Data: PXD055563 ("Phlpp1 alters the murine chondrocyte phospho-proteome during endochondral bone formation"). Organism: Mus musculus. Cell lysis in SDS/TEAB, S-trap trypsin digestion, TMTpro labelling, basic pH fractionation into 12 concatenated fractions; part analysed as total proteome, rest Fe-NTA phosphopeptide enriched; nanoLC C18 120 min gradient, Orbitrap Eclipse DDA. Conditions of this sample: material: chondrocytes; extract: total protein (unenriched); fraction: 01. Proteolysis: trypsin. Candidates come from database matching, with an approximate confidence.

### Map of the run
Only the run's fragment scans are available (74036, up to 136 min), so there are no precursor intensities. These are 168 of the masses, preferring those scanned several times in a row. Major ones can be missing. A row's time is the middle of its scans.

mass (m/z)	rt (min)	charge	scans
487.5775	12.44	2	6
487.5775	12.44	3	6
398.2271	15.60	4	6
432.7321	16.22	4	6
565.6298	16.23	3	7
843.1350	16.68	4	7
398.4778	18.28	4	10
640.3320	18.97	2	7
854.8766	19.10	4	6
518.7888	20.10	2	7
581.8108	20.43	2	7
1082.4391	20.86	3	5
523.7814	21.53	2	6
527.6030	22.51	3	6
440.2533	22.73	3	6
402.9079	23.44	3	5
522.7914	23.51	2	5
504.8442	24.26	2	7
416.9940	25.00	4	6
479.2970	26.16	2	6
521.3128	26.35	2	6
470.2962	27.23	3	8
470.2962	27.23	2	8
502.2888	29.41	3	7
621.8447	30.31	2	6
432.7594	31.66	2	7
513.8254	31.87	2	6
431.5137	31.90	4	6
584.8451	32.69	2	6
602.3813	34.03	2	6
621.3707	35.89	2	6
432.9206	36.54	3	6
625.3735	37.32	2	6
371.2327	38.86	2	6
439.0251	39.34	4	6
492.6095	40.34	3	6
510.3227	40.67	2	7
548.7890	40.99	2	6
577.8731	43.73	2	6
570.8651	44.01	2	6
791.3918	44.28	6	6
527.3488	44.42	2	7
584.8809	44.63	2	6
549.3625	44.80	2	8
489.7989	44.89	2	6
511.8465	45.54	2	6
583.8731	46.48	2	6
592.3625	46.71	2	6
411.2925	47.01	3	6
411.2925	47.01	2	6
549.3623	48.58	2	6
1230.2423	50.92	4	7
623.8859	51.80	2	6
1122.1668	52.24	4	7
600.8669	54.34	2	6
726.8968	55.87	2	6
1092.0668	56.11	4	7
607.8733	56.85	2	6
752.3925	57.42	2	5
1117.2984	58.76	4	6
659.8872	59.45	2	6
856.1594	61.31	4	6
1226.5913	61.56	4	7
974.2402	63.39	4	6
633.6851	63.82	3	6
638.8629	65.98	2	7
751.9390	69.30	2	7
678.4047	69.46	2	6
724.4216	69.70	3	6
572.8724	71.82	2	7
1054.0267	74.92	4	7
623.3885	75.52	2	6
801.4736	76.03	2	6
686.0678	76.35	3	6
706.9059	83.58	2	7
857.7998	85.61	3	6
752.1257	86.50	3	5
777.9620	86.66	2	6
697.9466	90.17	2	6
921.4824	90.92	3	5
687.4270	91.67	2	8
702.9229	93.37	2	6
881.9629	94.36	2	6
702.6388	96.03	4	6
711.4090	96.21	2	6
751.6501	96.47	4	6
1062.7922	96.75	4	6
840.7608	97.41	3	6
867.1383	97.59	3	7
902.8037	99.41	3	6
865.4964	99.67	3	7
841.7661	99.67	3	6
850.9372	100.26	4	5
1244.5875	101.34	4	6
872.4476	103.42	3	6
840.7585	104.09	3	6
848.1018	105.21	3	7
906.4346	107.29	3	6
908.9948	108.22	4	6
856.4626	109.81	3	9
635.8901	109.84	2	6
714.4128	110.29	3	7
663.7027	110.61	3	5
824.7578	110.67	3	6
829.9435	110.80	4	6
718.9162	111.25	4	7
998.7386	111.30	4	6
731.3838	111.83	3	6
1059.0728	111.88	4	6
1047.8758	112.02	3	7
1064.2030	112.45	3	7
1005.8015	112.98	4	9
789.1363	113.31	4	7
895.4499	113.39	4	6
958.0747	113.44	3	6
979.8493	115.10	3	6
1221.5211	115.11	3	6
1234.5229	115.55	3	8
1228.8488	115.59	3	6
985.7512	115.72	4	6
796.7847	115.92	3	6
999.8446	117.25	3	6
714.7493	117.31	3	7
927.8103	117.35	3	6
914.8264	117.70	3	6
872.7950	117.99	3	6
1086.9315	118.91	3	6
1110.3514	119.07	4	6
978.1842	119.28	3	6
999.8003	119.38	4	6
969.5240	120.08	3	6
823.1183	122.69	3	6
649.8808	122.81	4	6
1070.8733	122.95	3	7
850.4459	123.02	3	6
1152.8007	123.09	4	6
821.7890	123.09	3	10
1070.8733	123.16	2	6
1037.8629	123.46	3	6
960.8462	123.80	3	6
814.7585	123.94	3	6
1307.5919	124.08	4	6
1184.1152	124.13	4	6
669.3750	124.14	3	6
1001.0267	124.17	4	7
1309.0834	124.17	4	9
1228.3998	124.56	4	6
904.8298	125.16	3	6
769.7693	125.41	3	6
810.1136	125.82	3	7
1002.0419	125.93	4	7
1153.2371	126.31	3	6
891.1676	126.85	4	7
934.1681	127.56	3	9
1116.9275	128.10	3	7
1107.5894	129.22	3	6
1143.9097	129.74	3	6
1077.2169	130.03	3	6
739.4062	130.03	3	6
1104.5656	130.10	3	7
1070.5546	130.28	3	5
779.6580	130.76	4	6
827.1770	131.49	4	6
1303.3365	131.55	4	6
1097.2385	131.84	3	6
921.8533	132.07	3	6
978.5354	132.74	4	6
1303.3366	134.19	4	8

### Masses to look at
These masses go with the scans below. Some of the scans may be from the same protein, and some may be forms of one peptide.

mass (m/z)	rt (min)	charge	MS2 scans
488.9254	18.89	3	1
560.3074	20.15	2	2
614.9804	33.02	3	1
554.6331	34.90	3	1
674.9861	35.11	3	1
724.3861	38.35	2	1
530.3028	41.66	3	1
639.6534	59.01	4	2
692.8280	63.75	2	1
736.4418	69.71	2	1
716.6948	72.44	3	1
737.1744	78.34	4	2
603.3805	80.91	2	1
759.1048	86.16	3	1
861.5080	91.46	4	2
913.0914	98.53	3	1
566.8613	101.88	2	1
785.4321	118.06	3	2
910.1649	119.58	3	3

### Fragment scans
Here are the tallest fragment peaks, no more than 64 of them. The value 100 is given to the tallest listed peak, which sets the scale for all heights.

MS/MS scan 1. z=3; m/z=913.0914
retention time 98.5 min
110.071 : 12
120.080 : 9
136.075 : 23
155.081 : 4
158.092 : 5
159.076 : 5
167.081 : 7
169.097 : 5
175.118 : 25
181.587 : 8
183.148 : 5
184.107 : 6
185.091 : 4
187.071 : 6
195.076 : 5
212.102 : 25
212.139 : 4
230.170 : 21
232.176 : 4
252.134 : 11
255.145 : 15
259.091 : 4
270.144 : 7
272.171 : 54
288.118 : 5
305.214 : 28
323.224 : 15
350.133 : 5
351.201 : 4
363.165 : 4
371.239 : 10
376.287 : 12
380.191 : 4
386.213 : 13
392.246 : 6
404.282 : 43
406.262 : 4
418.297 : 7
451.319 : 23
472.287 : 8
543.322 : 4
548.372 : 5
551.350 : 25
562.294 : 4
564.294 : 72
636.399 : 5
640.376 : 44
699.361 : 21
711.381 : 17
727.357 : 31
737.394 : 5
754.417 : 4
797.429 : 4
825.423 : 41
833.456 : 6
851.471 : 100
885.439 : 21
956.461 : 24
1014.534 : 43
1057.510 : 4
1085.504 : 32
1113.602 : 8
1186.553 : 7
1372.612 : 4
Call: [TMTpro]-VFC[Carbamidomethyl]NMETGETC[Carbamidomethyl]IN[Deamidated]ASPM[Oxidation]TVPR via the M+2 peak, 65%; or [TMTpro]-VFC[Carbamidomethyl]NMETGETC[Carbamidomethyl]INASPM[Oxidation]TVPR via the M+3 peak, 20%; or [TMTpro]-VFC[Carbamidomethyl]NMETGETC[Carbamidomethyl]INASP[Oxidation]MTVPR via the M+3 peak, 5%
Assigned peaks (top candidate): y2 = 272.171; b1 = 404.282; b4 = 825.423; b6 = 1085.504; tag ion = 305.214; b2 = 551.350; y1 = 175.118; b5 = 956.461; b3 = 711.381; y2-NH3 = 255.145; a1 = 376.287; y3 = 371.239; immonium F = 120.080; y4 = 472.287; b7 = 1186.553; y1-NH3 = 158.092; internal-ETG = 288.118; a6 = 1057.510; b9 = 1372.612; a4 = 797.429

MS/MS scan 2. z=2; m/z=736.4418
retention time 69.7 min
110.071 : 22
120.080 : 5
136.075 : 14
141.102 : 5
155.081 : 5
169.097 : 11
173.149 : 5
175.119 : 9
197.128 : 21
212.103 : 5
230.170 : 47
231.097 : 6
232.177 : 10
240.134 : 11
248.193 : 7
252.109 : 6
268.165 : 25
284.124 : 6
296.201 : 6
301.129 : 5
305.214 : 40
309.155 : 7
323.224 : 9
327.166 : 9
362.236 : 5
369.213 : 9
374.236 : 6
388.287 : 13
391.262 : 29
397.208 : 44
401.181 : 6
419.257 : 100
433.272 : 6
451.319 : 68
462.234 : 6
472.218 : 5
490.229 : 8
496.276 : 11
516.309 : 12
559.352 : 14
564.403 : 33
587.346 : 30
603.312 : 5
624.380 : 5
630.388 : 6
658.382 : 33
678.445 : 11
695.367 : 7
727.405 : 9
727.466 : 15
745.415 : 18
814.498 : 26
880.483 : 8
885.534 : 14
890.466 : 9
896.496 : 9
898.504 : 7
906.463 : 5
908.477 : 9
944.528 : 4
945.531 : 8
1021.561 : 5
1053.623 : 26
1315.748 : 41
Call: [TMTpro]-NPAASYLK[TMTpro], 99%
Assigned peaks: b1 = 419.257; y1 = 451.319; tag ion = 305.214; y2 = 564.403; b4 = 658.382; b3 = 587.346; a1 = 391.262; y7 = 1053.623; y4 = 814.498; b5 = 745.415; y3 = 727.466; a3 = 559.352; y5 = 885.534; immonium Y = 136.075; b2 = 516.309; internal-PA = 169.097; internal-PAA = 240.134; b6 = 908.477; b6-H2O = 890.466; internal-PAAS = 327.166; b5-H2O = 727.405; internal-PAASY = 490.229; a6 = 880.483; a4 = 630.388; b7 = 1021.561; internal-PAASYL = 603.312; internal-PA-CO = 141.102

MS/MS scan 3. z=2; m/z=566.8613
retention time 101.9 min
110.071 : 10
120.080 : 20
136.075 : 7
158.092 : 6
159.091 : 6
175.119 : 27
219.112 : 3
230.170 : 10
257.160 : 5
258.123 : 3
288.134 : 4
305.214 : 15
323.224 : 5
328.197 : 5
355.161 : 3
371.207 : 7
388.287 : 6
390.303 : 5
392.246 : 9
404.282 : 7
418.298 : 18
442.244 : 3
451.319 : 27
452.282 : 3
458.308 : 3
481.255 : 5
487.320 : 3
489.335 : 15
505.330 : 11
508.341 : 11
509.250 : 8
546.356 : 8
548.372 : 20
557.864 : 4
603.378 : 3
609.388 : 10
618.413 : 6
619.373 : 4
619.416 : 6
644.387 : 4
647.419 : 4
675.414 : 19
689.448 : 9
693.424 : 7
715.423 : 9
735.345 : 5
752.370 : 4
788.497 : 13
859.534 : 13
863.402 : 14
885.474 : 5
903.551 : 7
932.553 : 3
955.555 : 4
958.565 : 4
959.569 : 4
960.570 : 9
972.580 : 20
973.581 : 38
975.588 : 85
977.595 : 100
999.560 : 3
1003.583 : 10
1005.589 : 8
Call: [TMTpro]-LAWLAVR, 99%
Assigned peaks: y1 = 175.119; b3 = 675.414; b1 = 418.298; b2 = 489.335; tag ion = 305.214; b4 = 788.497; b5 = 859.534; y6 = 715.423; internal-AWL = 371.207; immonium W = 159.091; y1-NH3 = 158.092; a1 = 390.303; y3-NH3 = 328.197; y2-NH3 = 257.160; a3 = 647.419; y5 = 644.387; internal-AWLA = 442.244; y4 = 458.308

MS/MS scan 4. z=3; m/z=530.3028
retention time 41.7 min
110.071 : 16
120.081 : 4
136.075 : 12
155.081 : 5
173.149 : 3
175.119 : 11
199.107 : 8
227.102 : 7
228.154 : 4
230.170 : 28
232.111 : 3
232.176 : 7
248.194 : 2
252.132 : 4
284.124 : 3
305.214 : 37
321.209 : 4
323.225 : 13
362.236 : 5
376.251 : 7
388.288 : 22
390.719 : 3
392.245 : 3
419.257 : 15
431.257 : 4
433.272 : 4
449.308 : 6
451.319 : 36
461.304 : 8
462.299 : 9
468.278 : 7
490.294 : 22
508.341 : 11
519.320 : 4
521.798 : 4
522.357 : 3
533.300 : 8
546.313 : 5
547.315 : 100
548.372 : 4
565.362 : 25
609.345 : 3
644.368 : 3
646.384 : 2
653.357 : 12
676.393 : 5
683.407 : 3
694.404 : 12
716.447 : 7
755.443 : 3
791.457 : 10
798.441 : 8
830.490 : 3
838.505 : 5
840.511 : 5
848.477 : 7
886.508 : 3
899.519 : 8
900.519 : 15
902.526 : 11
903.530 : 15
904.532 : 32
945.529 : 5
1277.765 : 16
Call: [TMTpro]-GGAGPPGPEGGK[TMTpro], 99%
Assigned peaks: b4 = 547.315; tag ion = 305.214; y1 = 451.319; y3 = 565.362; b3 = 490.294; b2 = 419.257; y4 = 694.404; y2 = 508.341; y5 = 791.457; a3 = 462.299; internal-PE-CO = 199.107; b7 = 798.441; internal-PE = 227.102; y6 = 848.477; y7 = 945.529; y4-H2O = 676.393; b1 = 362.236; internal-GP = 155.081; a4 = 519.320; internal-GPP = 252.132; y8^2 = 521.798; b5 = 644.368; internal-GPE = 284.124

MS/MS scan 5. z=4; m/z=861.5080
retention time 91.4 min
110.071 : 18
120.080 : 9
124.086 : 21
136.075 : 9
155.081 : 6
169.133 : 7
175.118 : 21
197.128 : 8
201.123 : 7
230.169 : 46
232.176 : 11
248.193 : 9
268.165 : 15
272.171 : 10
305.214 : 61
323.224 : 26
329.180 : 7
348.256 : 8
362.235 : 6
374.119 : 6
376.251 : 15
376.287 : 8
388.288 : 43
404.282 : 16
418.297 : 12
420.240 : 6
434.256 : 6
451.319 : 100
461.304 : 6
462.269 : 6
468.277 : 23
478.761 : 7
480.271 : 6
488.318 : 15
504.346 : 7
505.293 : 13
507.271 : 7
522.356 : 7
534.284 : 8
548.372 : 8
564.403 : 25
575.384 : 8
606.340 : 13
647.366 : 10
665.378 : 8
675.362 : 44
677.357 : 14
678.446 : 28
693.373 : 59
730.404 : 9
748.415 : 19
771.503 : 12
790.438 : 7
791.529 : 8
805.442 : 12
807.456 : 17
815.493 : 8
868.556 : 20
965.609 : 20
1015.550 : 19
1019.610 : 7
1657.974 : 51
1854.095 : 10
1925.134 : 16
Call: [TMTpro]-AETSPPPVAAK[TMTpro]PVALPGSQGTSLNLK[TMTpro], 99%
Assigned peaks: y1 = 451.319; tag ion = 305.214; b4 = 693.373; b11 = 1657.974; b4-H2O = 675.362; y3 = 678.446; y2 = 564.403; internal-PPVAAK[TMTpro] = 868.556; b14 = 1925.134; b1 = 376.251; internal-PVA = 268.165; b2 = 505.293; b3 = 606.340; internal-PVAAK[TMTpro] = 771.503; b13 = 1854.095; y4 = 791.529; a1 = 348.256; a4 = 665.378; internal-AAK[TMTpro] = 575.384; b15^2 = 1019.610; internal-PPPVA = 462.269

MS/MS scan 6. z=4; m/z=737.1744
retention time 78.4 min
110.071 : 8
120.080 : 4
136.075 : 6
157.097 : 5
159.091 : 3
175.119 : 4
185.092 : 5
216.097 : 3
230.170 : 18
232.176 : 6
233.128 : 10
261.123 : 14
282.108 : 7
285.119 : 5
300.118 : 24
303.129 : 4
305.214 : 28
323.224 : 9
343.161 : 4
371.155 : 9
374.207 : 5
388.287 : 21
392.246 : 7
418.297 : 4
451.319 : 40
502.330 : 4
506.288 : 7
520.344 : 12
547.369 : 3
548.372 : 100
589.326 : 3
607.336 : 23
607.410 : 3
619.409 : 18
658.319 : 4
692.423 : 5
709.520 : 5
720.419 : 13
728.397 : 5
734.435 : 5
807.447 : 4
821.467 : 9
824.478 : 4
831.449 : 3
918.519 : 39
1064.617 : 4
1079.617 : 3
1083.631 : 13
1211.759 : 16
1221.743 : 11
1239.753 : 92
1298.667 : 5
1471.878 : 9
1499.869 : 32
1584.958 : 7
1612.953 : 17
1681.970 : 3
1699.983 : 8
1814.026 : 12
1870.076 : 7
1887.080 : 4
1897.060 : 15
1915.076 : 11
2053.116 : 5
Call: [TMTpro]-SNTISK[TMTpro]PYISNTLPSDAPK[TMTpro], 99%
Assigned peaks: y2 = 548.372; b6 = 1239.753; y1 = 451.319; y6 = 918.519; b8 = 1499.869; tag ion = 305.214; internal-PSD = 300.118; b3 = 607.336; y3 = 619.409; b9 = 1612.953; a6 = 1211.759; b12-H2O = 1897.060; internal-PY = 261.123; b4 = 720.419; internal-SK[TMTpro] = 520.344; b11 = 1814.026; b6-H2O = 1221.743; b12 = 1915.076; internal-PY-CO = 233.128; a8 = 1471.878; internal-PSDA = 371.155; y5 = 821.467; b10 = 1699.983; internal-PSD-H2O = 282.108; a9 = 1584.958; b1 = 392.246; b2 = 506.288; immonium Y = 136.075; y4 = 734.435; a4 = 692.423; internal-SNT-H2O = 285.119; internal-PS-CO = 157.097; internal-PS = 185.092; internal-PYI = 374.207; internal-SNT = 303.129; a12 = 1887.080; internal-SK[TMTpro]-H2O = 502.330; b5 = 807.447; b3-H2O = 589.326; internal-NT = 216.097; b10-H2O = 1681.970

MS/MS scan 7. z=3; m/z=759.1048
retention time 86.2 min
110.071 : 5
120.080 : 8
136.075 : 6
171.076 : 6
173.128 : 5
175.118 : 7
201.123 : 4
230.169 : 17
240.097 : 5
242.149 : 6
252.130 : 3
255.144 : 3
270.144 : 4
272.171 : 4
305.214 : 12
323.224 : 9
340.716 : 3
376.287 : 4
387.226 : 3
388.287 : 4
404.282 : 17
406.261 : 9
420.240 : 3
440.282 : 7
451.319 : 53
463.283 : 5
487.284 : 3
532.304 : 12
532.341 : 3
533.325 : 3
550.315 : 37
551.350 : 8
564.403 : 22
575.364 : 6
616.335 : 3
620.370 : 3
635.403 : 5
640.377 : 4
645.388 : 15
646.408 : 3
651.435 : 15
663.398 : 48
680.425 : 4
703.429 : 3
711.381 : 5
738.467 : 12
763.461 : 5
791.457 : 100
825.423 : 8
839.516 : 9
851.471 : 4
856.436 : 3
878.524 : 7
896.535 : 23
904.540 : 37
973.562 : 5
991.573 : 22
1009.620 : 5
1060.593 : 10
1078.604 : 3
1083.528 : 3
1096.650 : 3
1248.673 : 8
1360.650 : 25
Call: [TMTpro]-TGSLQLSSTSIGTSSLK[TMTpro], 99%
Assigned peaks: b5 = 791.457; y1 = 451.319; b4 = 663.398; b3 = 550.315; b6 = 904.540; y6 = 896.535; y2 = 564.403; b7 = 991.573; b4-H2O = 645.388; y3 = 651.435; y4 = 738.467; tag ion = 305.214; b3-H2O = 532.304; b8-H2O = 1060.593; b1 = 406.261; y5 = 839.516; b10-H2O = 1248.673; y6-H2O = 878.524; internal-LQ = 242.149; b7-H2O = 973.562; y7 = 1009.620; a5 = 763.461; a4 = 635.403; internal-SL-CO = 173.128; b2 = 463.283; internal-SL = 201.123; b8 = 1078.604; y8 = 1096.650

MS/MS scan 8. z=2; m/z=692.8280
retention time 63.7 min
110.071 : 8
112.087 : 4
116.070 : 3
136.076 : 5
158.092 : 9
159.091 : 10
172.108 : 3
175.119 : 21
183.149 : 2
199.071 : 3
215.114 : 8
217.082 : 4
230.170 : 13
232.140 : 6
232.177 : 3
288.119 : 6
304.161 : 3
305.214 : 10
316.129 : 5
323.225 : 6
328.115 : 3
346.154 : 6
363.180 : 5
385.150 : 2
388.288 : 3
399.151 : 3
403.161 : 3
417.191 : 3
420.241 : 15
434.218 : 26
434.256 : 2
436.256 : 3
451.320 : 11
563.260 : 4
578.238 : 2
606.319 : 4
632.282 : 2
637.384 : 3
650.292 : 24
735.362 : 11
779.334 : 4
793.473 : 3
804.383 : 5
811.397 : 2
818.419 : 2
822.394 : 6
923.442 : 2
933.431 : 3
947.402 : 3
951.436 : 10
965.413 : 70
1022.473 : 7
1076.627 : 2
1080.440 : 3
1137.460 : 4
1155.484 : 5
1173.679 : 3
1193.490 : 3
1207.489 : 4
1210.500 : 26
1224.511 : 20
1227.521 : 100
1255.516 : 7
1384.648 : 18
Call: [TMTpro]-DWESEAMGR, 99%
Assigned peaks: y8 = 965.413; y4 = 434.218; y6 = 650.292; y1 = 175.119; parent = 1384.648; b1 = 420.241; b3 = 735.362; immonium W = 159.091; b5 = 951.436; tag ion = 305.214; y1-NH3 = 158.092; y2-NH3 = 215.114; b6 = 1022.473; internal-SEA = 288.119; b4 = 822.394; y2 = 232.140; y3-NH3 = 346.154; internal-WE = 316.129; b4-H2O = 804.383; y3 = 363.180; internal-ES = 217.082; b2 = 606.319; y7 = 779.334; y5 = 563.260; immonium R-NH3 = 112.087; y4-NH3 = 417.191; y8-H2O = 947.402; internal-WES = 403.161; internal-ES-H2O = 199.071; b5-H2O = 933.431; y6-H2O = 632.282; a5 = 923.442; internal-WES-H2O = 385.150

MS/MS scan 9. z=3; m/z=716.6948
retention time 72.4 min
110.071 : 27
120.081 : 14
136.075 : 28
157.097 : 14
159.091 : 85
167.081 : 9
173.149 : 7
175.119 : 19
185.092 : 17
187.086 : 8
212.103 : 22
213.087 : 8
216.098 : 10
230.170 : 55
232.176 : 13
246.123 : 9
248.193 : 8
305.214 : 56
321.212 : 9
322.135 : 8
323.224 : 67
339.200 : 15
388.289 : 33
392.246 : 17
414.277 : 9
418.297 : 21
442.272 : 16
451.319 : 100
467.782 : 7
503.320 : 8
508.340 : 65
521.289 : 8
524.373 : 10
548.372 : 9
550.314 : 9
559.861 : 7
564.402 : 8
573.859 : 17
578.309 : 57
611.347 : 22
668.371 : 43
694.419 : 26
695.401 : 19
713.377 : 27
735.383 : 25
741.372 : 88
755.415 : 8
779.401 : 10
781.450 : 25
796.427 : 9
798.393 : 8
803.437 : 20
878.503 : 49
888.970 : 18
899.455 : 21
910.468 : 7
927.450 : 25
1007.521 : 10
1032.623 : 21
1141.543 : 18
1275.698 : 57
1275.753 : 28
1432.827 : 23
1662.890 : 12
Call: [TMTpro]-SGEYWVDPNQGC[Carbamidomethyl]K[TMTpro], 99%
Assigned peaks: y1 = 451.319; b4 = 741.372; immonium W = 159.091; b3 = 578.309; tag ion = 305.214; y3 = 668.371; immonium Y = 136.075; a4 = 713.377; b5 = 927.450; y2 = 611.347; a5 = 899.455; b7 = 1141.543; b1 = 392.246; y6 = 1007.521; y4-NH3 = 779.401; a3 = 550.314; y4 = 796.427; y5 = 910.468

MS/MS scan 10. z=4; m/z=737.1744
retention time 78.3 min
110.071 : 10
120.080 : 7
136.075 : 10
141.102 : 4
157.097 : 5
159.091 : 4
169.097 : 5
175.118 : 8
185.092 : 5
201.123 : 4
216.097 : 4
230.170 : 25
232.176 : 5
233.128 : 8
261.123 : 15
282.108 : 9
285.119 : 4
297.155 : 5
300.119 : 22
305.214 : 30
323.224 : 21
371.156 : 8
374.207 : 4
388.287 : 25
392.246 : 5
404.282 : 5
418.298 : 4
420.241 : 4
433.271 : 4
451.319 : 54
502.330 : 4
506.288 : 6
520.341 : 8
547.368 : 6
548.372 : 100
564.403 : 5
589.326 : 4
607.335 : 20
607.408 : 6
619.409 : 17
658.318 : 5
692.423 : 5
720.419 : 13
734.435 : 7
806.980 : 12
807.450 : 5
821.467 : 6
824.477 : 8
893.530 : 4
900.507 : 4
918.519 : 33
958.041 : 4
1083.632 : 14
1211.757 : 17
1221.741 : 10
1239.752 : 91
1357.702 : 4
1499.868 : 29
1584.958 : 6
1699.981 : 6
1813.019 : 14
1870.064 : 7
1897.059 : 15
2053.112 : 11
Same precursor as scan 6 and at about the same time. The peaks in common include scan 6's b8, b10, y1, y2, y3, y4, y5 and y6.
Call: [TMTpro]-SNTISK[TMTpro]PYISNTLPSDAPK[TMTpro], 99%
Assigned peaks: y2 = 548.372; b6 = 1239.752; y1 = 451.319; y6 = 918.519; tag ion = 305.214; b8 = 1499.868; internal-PSD = 300.119; b3 = 607.335; a6 = 1211.757; y3 = 619.409; b12-H2O = 1897.059; internal-PY = 261.123; b4 = 720.419; b9^2 = 806.980; b6-H2O = 1221.741; immonium Y = 136.075; internal-PSD-H2O = 282.108; internal-PSDA = 371.156; internal-PY-CO = 233.128; internal-SK[TMTpro] = 520.341; y4 = 734.435; b10 = 1699.981; b2 = 506.288; y5 = 821.467; a4 = 692.423; b5 = 807.450; internal-PS = 185.092; b1 = 392.246; internal-AP = 169.097; internal-PS-CO = 157.097; b12^2 = 958.041; b3-H2O = 589.326; y6-H2O = 900.507; internal-PYI = 374.207; internal-AP-CO = 141.102; internal-IS = 201.123; internal-SK[TMTpro]-H2O = 502.330; internal-NT = 216.097

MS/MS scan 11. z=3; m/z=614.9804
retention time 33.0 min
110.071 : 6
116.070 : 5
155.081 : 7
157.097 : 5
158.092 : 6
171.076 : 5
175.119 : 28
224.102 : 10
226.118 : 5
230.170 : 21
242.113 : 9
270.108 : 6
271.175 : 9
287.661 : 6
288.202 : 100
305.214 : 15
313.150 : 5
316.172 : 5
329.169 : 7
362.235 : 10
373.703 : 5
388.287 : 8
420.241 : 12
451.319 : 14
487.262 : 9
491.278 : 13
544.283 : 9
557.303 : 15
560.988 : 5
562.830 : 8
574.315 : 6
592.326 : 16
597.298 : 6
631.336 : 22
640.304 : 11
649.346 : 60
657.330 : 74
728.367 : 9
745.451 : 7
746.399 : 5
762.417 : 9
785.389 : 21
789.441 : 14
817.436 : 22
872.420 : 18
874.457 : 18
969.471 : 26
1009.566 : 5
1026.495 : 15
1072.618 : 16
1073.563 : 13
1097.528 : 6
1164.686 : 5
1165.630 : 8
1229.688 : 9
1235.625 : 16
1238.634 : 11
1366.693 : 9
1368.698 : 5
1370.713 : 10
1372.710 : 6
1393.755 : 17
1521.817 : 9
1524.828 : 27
Call: [TMTpro]-GETGPAGPSGAP[Oxidation]GP[Oxidation]AGAR, 75%
Assigned peaks: y7 = 657.330; b4 = 649.346; y1 = 175.119; y11 = 969.471; b6 = 817.436; b4-H2O = 631.336; y9 = 785.389; b7 = 874.457; y10 = 872.420; b3 = 592.326; tag ion = 305.214; y12 = 1026.495; a6 = 789.441; b2 = 491.278; y7-NH3 = 640.304; internal-GPS-H2O = 224.102; b1 = 362.235; y6 = 544.283; y5 = 487.262; y8 = 728.367; internal-GPS = 242.113; y7^2 = 329.169; internal-GP = 155.081; b3-H2O = 574.315; y13 = 1097.528; y1-NH3 = 158.092; internal-P[Oxidation]G = 171.076; b5 = 746.399; internal-AGPS = 313.150; internal-GPA = 226.118

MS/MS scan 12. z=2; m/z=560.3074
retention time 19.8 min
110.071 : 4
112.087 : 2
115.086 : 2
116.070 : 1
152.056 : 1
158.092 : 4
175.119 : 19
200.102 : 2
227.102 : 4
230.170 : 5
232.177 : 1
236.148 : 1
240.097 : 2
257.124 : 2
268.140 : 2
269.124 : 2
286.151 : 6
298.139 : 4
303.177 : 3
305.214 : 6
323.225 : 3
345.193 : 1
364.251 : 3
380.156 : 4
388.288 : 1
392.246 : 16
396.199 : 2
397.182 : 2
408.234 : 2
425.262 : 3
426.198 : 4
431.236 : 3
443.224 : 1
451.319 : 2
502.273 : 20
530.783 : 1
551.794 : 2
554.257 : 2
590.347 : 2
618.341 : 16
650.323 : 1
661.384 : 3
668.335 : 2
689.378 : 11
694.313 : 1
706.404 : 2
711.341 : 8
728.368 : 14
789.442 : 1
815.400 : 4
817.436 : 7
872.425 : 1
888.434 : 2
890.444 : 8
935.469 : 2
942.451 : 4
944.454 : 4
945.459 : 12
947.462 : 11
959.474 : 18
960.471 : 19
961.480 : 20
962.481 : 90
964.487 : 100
Call: [TMTpro]-SPEAQQR, 98%
Assigned peaks: y4 = 502.273; y1 = 175.119; b3 = 618.341; b1 = 392.246; y6 = 728.368; b4 = 689.378; y6-NH3 = 711.341; b5 = 817.436; tag ion = 305.214; y2-NH3 = 286.151; y1-NH3 = 158.092; internal-PEA = 298.139; internal-PEAQ = 426.198; a1 = 364.251; y3 = 431.236; a4 = 661.384; y2 = 303.177; parent-NH3^2 = 551.794; immonium R-NH3 = 112.087; internal-PEAQQ = 554.257; a3 = 590.347; a5 = 789.442

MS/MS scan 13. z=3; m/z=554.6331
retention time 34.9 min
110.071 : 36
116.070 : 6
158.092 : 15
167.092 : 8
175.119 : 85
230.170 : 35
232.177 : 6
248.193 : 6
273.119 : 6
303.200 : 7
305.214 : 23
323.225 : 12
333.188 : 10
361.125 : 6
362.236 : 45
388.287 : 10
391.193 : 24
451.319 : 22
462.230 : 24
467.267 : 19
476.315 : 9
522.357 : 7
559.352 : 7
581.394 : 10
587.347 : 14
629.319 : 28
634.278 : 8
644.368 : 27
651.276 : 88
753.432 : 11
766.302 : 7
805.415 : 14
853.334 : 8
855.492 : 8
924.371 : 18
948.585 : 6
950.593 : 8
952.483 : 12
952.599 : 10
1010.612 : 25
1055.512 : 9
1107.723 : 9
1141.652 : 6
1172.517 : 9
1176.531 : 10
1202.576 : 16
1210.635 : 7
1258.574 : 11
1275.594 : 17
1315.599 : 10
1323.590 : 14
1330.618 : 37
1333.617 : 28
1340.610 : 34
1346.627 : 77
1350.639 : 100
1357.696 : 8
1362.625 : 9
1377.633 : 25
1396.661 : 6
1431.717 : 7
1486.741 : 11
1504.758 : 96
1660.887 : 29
Call: [TMTpro]-K[TMTpro]ASDMETDR via the M+1 peak, 99%
Assigned peaks: y5 = 651.276; y1 = 175.119; parent = 1660.887; b4 = 1010.612; y3 = 391.193; tag ion = 305.214; y8 = 924.371; y1-NH3 = 158.092; y7 = 853.334; y6 = 766.302; y2-NH3 = 273.119; b5 = 1141.652

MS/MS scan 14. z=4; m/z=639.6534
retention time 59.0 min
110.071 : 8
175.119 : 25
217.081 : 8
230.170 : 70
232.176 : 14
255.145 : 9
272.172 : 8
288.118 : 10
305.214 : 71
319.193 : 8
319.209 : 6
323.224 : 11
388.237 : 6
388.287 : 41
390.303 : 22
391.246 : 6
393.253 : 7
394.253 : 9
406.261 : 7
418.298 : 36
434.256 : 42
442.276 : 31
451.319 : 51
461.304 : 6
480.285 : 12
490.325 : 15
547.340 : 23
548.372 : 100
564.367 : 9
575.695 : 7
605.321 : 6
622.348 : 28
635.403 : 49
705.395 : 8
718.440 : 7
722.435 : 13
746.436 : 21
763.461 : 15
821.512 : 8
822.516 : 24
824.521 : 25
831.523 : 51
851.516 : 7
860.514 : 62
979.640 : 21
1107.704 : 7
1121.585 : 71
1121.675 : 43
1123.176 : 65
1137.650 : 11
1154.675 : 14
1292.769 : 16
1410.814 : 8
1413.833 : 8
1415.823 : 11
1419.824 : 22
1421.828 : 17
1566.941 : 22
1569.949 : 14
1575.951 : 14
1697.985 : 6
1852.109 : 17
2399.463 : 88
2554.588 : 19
Call: [TMTpro]-EIK[TMTpro]PSEK[TMTpro]PVSPK[TMTpro], 99%
Assigned peaks: y2 = 548.372; tag ion = 305.214; y5 = 831.523; y1 = 451.319; y3 = 635.403; b1 = 434.256; b2 = 547.340; internal-K[TMTpro]PSE = 746.436; b3 = 979.640; b6 = 1292.769; b3^2 = 490.325; b7^3 = 575.695; a1 = 406.261

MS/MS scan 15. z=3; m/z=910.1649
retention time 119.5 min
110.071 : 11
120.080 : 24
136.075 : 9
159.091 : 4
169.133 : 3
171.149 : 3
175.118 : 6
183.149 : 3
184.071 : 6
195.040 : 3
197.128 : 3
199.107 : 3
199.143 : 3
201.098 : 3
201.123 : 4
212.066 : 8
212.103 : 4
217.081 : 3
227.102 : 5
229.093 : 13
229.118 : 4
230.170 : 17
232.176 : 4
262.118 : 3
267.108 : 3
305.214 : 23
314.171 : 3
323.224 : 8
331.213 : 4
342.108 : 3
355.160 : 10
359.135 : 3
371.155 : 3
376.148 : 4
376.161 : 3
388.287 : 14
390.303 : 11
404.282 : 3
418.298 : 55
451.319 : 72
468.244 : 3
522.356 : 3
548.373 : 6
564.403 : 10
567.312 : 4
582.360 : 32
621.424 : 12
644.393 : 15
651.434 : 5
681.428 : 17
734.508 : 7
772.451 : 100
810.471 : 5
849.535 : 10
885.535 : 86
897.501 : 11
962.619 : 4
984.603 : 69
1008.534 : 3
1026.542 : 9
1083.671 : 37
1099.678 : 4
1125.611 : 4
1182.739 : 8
Call: [TMTpro]-IPEQIVVVDSSMVESEVMK[TMTpro] via the M+1 peak, 99%
Assigned peaks: b4 = 772.451; b5 = 885.535; y1 = 451.319; b6 = 984.603; b1 = 418.298; b7 = 1083.671; y2 = 582.360; tag ion = 305.214; y3 = 681.428; b3 = 644.393; y5 = 897.501; a1 = 390.303; internal-PEQ = 355.160; y6 = 1026.542; b8 = 1182.739; internal-PE = 227.102; y4 = 810.471; internal-VE = 229.118; internal-PEQIV = 567.312; y7 = 1125.611; internal-VE-CO = 201.123; internal-ES = 217.081; internal-PEQI = 468.244; internal-VV = 199.143; y6-H2O = 1008.534; internal-PE-CO = 199.107; internal-VV-CO = 171.149; internal-VVD = 314.171

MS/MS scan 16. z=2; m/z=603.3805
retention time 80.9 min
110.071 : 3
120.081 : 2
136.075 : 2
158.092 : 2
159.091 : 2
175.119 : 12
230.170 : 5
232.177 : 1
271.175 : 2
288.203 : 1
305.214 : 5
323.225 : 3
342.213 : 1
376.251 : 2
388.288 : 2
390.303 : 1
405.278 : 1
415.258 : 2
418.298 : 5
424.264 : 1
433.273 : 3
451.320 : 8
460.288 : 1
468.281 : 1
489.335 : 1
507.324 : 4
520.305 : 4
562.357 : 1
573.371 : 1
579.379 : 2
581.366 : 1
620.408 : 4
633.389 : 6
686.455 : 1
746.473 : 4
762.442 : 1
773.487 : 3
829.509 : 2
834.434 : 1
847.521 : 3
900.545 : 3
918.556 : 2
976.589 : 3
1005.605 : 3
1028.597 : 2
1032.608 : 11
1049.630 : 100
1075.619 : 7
Call: [TMTpro]-QSLLTAIR, 99%
Assigned peaks: y1 = 175.119; b3 = 633.389; tag ion = 305.214; b4 = 746.473; b2 = 520.305; y7 = 773.487; b1 = 433.273; b6-H2O = 900.545; b5 = 847.521; b6 = 918.556; internal-SLLT = 415.258; y2-NH3 = 271.175; b5-H2O = 829.509; y1-NH3 = 158.092; y4 = 460.288; y6 = 686.455; a1 = 405.278; y2 = 288.203; y5 = 573.371; y3-NH3 = 342.213

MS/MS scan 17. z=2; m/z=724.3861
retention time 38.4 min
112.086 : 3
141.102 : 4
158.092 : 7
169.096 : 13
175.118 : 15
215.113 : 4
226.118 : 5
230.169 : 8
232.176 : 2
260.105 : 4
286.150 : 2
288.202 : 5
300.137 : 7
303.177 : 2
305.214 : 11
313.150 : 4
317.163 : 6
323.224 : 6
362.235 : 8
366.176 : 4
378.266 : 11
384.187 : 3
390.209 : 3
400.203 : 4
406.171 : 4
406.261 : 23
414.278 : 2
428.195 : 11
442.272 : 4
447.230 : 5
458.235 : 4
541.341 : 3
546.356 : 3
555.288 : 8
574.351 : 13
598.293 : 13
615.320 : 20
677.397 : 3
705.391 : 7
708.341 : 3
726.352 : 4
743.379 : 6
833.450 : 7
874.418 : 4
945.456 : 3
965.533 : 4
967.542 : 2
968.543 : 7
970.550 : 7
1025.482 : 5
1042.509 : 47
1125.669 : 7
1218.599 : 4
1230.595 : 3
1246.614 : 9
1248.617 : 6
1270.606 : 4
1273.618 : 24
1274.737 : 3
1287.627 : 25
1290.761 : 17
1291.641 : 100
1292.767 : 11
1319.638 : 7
Call: [TMTpro]-TPAMQPAGSAGR, 99%
Assigned peaks: y11 = 1042.509; b1 = 406.261; y7 = 615.320; y1 = 175.118; b3 = 574.351; y7-NH3 = 598.293; a1 = 378.266; internal-PAMQ = 428.195; tag ion = 305.214; b4 = 705.391; b5 = 833.450; internal-PAM = 300.137; y1-NH3 = 158.092; y8 = 743.379; y5 = 447.230; y11-NH3 = 1025.482; internal-PAG = 226.118; internal-PAGS = 313.150; y9 = 874.418; y2-NH3 = 215.113; y8-NH3 = 726.352; internal-PAGSA = 384.187; a4 = 677.397; immonium R-NH3 = 112.086; y10 = 945.456; a3 = 546.356; y4 = 390.209; y3-NH3 = 286.150; y3 = 303.177

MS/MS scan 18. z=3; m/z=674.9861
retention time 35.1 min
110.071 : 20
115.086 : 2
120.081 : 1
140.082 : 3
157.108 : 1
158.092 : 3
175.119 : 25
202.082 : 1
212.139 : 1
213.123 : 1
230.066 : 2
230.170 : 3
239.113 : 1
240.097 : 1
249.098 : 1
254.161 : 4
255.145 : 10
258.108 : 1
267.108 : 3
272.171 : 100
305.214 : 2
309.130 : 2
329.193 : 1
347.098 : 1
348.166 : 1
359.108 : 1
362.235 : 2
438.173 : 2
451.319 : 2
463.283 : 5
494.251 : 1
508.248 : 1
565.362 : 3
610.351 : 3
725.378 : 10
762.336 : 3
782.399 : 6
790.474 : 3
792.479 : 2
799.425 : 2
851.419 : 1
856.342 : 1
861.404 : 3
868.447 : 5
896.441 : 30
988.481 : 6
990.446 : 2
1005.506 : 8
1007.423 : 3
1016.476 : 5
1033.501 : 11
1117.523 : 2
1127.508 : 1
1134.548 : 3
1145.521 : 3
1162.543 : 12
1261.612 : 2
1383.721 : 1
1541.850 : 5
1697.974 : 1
Call: [TMTpro]-GTFDGNHEVSNSSDPR, 99%
Assigned peaks: y2 = 272.171; b6 = 896.441; y1 = 175.119; immonium H = 110.071; b8 = 1162.543; b7 = 1033.501; b4 = 725.378; y2-NH3 = 255.145; a7 = 1005.506; b5 = 782.399; a6 = 868.447; b7-NH3 = 1016.476; b2 = 463.283; y2-H2O = 254.161; y1-NH3 = 158.092; b3 = 610.351; a8 = 1134.548; y8 = 861.404; internal-HE = 267.108; b8-NH3 = 1145.521; y7 = 762.336; tag ion = 305.214; b1 = 362.235; y9 = 990.446; internal-GNHE = 438.173; internal-GNH = 309.130; b9 = 1261.612; internal-HE-CO = 239.113; immonium F = 120.081; b7-H2O^2 = 508.248; y1-H2O = 157.108; internal-SN = 202.082; y10 = 1127.508; internal-HE-H2O = 249.098

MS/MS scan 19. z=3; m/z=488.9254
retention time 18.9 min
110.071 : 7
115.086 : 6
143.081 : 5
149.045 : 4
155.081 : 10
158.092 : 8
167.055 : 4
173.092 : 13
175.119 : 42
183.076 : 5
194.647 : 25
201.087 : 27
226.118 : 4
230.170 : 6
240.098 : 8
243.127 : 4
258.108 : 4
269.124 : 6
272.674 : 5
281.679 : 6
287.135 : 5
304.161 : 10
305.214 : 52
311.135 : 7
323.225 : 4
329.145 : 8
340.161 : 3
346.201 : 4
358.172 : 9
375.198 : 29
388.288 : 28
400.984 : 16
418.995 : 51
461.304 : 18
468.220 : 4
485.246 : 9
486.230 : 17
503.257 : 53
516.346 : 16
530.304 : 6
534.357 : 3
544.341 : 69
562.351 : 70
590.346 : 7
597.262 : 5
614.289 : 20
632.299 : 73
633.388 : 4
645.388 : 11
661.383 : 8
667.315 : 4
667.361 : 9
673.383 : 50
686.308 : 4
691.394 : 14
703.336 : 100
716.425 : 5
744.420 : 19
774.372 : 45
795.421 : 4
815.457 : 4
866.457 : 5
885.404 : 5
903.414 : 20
Call: EK[TMTpro]EAAEQAER, 99%
Assigned peaks: y6 = 703.336; y5 = 632.299; b2 = 562.351; b2-H2O = 544.341; y4 = 503.257; tag ion = 305.214; b3-H2O = 673.383; y7 = 774.372; y1 = 175.119; y3 = 375.198; internal-EA = 201.087; y8 = 903.414; y5-H2O = 614.289; b4-H2O = 744.420; y4-NH3 = 486.230; b3 = 691.394; internal-EA-CO = 173.092; y2 = 304.161; y4-H2O = 485.246; y3-NH3 = 358.172; internal-AEQ = 329.145; y1-NH3 = 158.092; internal-EQ-H2O = 240.098; internal-AEQ-H2O = 311.135; internal-AA-CO = 115.086; b2^2 = 281.679; internal-AA = 143.081; y8-H2O = 885.404; y2-NH3 = 287.135; b2-H2O^2 = 272.674; internal-EA-H2O = 183.076; b5-H2O = 815.457; internal-K[TMTpro]EA = 633.388; internal-EQ = 258.108; b3^2 = 346.201; y4-H2O^2 = 243.127; y6-NH3 = 686.308; a2 = 534.357

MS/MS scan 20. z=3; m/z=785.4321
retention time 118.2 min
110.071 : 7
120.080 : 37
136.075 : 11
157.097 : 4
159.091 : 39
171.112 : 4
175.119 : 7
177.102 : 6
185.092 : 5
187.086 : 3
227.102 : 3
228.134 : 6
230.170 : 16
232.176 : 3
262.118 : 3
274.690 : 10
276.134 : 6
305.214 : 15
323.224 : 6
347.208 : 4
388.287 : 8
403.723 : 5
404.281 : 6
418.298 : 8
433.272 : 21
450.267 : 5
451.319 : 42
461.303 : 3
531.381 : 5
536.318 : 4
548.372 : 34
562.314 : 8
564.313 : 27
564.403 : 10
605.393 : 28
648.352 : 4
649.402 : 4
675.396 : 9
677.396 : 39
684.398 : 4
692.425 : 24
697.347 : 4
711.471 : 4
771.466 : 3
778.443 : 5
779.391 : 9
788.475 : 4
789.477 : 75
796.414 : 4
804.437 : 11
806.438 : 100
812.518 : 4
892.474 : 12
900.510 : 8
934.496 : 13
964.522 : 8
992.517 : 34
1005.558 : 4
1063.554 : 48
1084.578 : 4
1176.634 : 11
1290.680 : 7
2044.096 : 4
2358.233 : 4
Call: [TMTpro]-QMIEWALGGFQPSGPK[TMTpro], 99%
Assigned peaks: b4 = 806.438; y5 = 789.477; b6 = 1063.554; y1 = 451.319; b3 = 677.396; immonium W = 159.091; immonium F = 120.080; y2 = 548.372; b5 = 992.517; y3 = 605.393; b2 = 564.313; y4 = 692.425; b1 = 433.272; tag ion = 305.214; b7 = 1176.634; y2^2 = 274.690; y4-NH3 = 675.396; a5 = 964.522; y6-NH3 = 900.510; b9 = 1290.680; internal-FQ = 276.134; internal-LGG = 228.134; internal-PS = 185.092; y6-H2O^2 = 450.267; a4 = 778.443; a3 = 649.402; internal-PS-CO = 157.097; a2 = 536.318; internal-LG = 171.112; internal-GGF = 262.118; y5-H2O = 771.466

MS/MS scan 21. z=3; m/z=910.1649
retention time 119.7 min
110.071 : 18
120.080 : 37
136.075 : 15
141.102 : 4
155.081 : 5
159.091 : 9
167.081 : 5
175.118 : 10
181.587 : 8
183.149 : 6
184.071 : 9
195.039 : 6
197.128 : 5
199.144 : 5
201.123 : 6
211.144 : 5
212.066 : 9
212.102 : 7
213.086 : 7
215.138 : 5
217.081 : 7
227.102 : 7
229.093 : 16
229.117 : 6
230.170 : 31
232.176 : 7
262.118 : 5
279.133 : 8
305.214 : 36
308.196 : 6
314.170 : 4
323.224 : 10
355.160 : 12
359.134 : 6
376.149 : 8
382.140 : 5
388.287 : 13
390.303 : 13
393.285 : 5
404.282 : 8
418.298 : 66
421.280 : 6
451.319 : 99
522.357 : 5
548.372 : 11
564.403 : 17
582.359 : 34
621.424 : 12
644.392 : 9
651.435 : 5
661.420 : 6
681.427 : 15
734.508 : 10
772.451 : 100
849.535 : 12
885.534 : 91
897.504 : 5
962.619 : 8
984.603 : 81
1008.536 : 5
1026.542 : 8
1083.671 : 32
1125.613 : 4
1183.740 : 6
Call: [TMTpro]-IPEQIVVVDSSMVESEVMK[TMTpro] via the M+1 peak, 99%
Assigned peaks: b4 = 772.451; y1 = 451.319; b5 = 885.534; b6 = 984.603; b1 = 418.298; tag ion = 305.214; y2 = 582.359; b7 = 1083.671; y3 = 681.427; a1 = 390.303; internal-PEQ = 355.160; b3 = 644.392; y6 = 1026.542; internal-PE = 227.102; internal-ES = 217.081; internal-VE = 229.117; internal-VE-CO = 201.123; y6-H2O = 1008.536; internal-VV = 199.144; y5 = 897.504; y7 = 1125.613; internal-VVD = 314.170

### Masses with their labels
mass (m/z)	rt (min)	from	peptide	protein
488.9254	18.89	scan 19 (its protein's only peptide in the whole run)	EK[TMTpro]EAAEQAER	Smarce1 (rests on one peptide)
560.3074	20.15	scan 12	[TMTpro]-SPEAQQR	Arhgef7
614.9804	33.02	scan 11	[TMTpro]-GETGPAGPSGAP[Oxidation]GP[Oxidation]AGAR (uncertain)	Col3a1, if the peptide is right
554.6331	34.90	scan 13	[TMTpro]-K[TMTpro]ASDMETDR via the M+1 peak	Cobll1
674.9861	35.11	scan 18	[TMTpro]-GTFDGNHEVSNSSDPR	Cobll1
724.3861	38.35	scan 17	[TMTpro]-TPAMQPAGSAGR	a variant or close relative of Cobll1
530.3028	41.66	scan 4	[TMTpro]-GGAGPPGPEGGK[TMTpro]	Col3a1
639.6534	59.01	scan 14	[TMTpro]-EIK[TMTpro]PSEK[TMTpro]PVSPK[TMTpro]	Arhgef7
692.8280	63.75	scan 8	[TMTpro]-DWESEAMGR	Cobll1
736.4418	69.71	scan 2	[TMTpro]-NPAASYLK[TMTpro]	Cobll1
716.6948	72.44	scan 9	[TMTpro]-SGEYWVDPNQGC[Carbamidomethyl]K[TMTpro]	Col3a1
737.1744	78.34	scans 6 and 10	[TMTpro]-SNTISK[TMTpro]PYISNTLPSDAPK[TMTpro]	Cobll1
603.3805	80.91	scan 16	[TMTpro]-QSLLTAIR	Cobll1
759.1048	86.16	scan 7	[TMTpro]-TGSLQLSSTSIGTSSLK[TMTpro]	Cobll1
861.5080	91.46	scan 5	[TMTpro]-AETSPPPVAAK[TMTpro]PVALPGSQGTSLNLK[TMTpro]	Cobll1
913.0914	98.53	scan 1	[TMTpro]-VFC[Carbamidomethyl]NMETGETC[Carbamidomethyl]IN[Deamidated]ASPM[Oxidation]TVPR via the M+2 peak (modification uncertain)	Col3a1
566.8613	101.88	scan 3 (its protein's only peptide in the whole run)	[TMTpro]-LAWLAVR	Hexosyltransferase (Q80TE1) (rests on one peptide)
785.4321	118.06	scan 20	[TMTpro]-QMIEWALGGFQPSGPK[TMTpro]	Dnmt3a
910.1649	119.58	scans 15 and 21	[TMTpro]-IPEQIVVVDSSMVESEVMK[TMTpro] via the M+1 peak	Gtf3c1

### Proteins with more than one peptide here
- Scans 1, 4 and 9: 3 peptides of Collagen alpha-1(III) chain (Col3a1, P08121). These scans cover residues 695-706, 1272-1284 and 1290-1310 of its 1464 residues. Scan 11 may belong here too.
- Scans 2, 5, 6, 7, 8, 10, 13, 16, 17 and 18: 9 peptides of Cordon-bleu protein-like 1 (Cobll1, Q3UMF0) or of its close relatives.
- Scans 12 and 14: 2 peptides of Rho guanine nucleotide exchange factor 7 (Arhgef7, Q9ES28). These scans cover residues 219-230 and 318-324 of its 862 residues.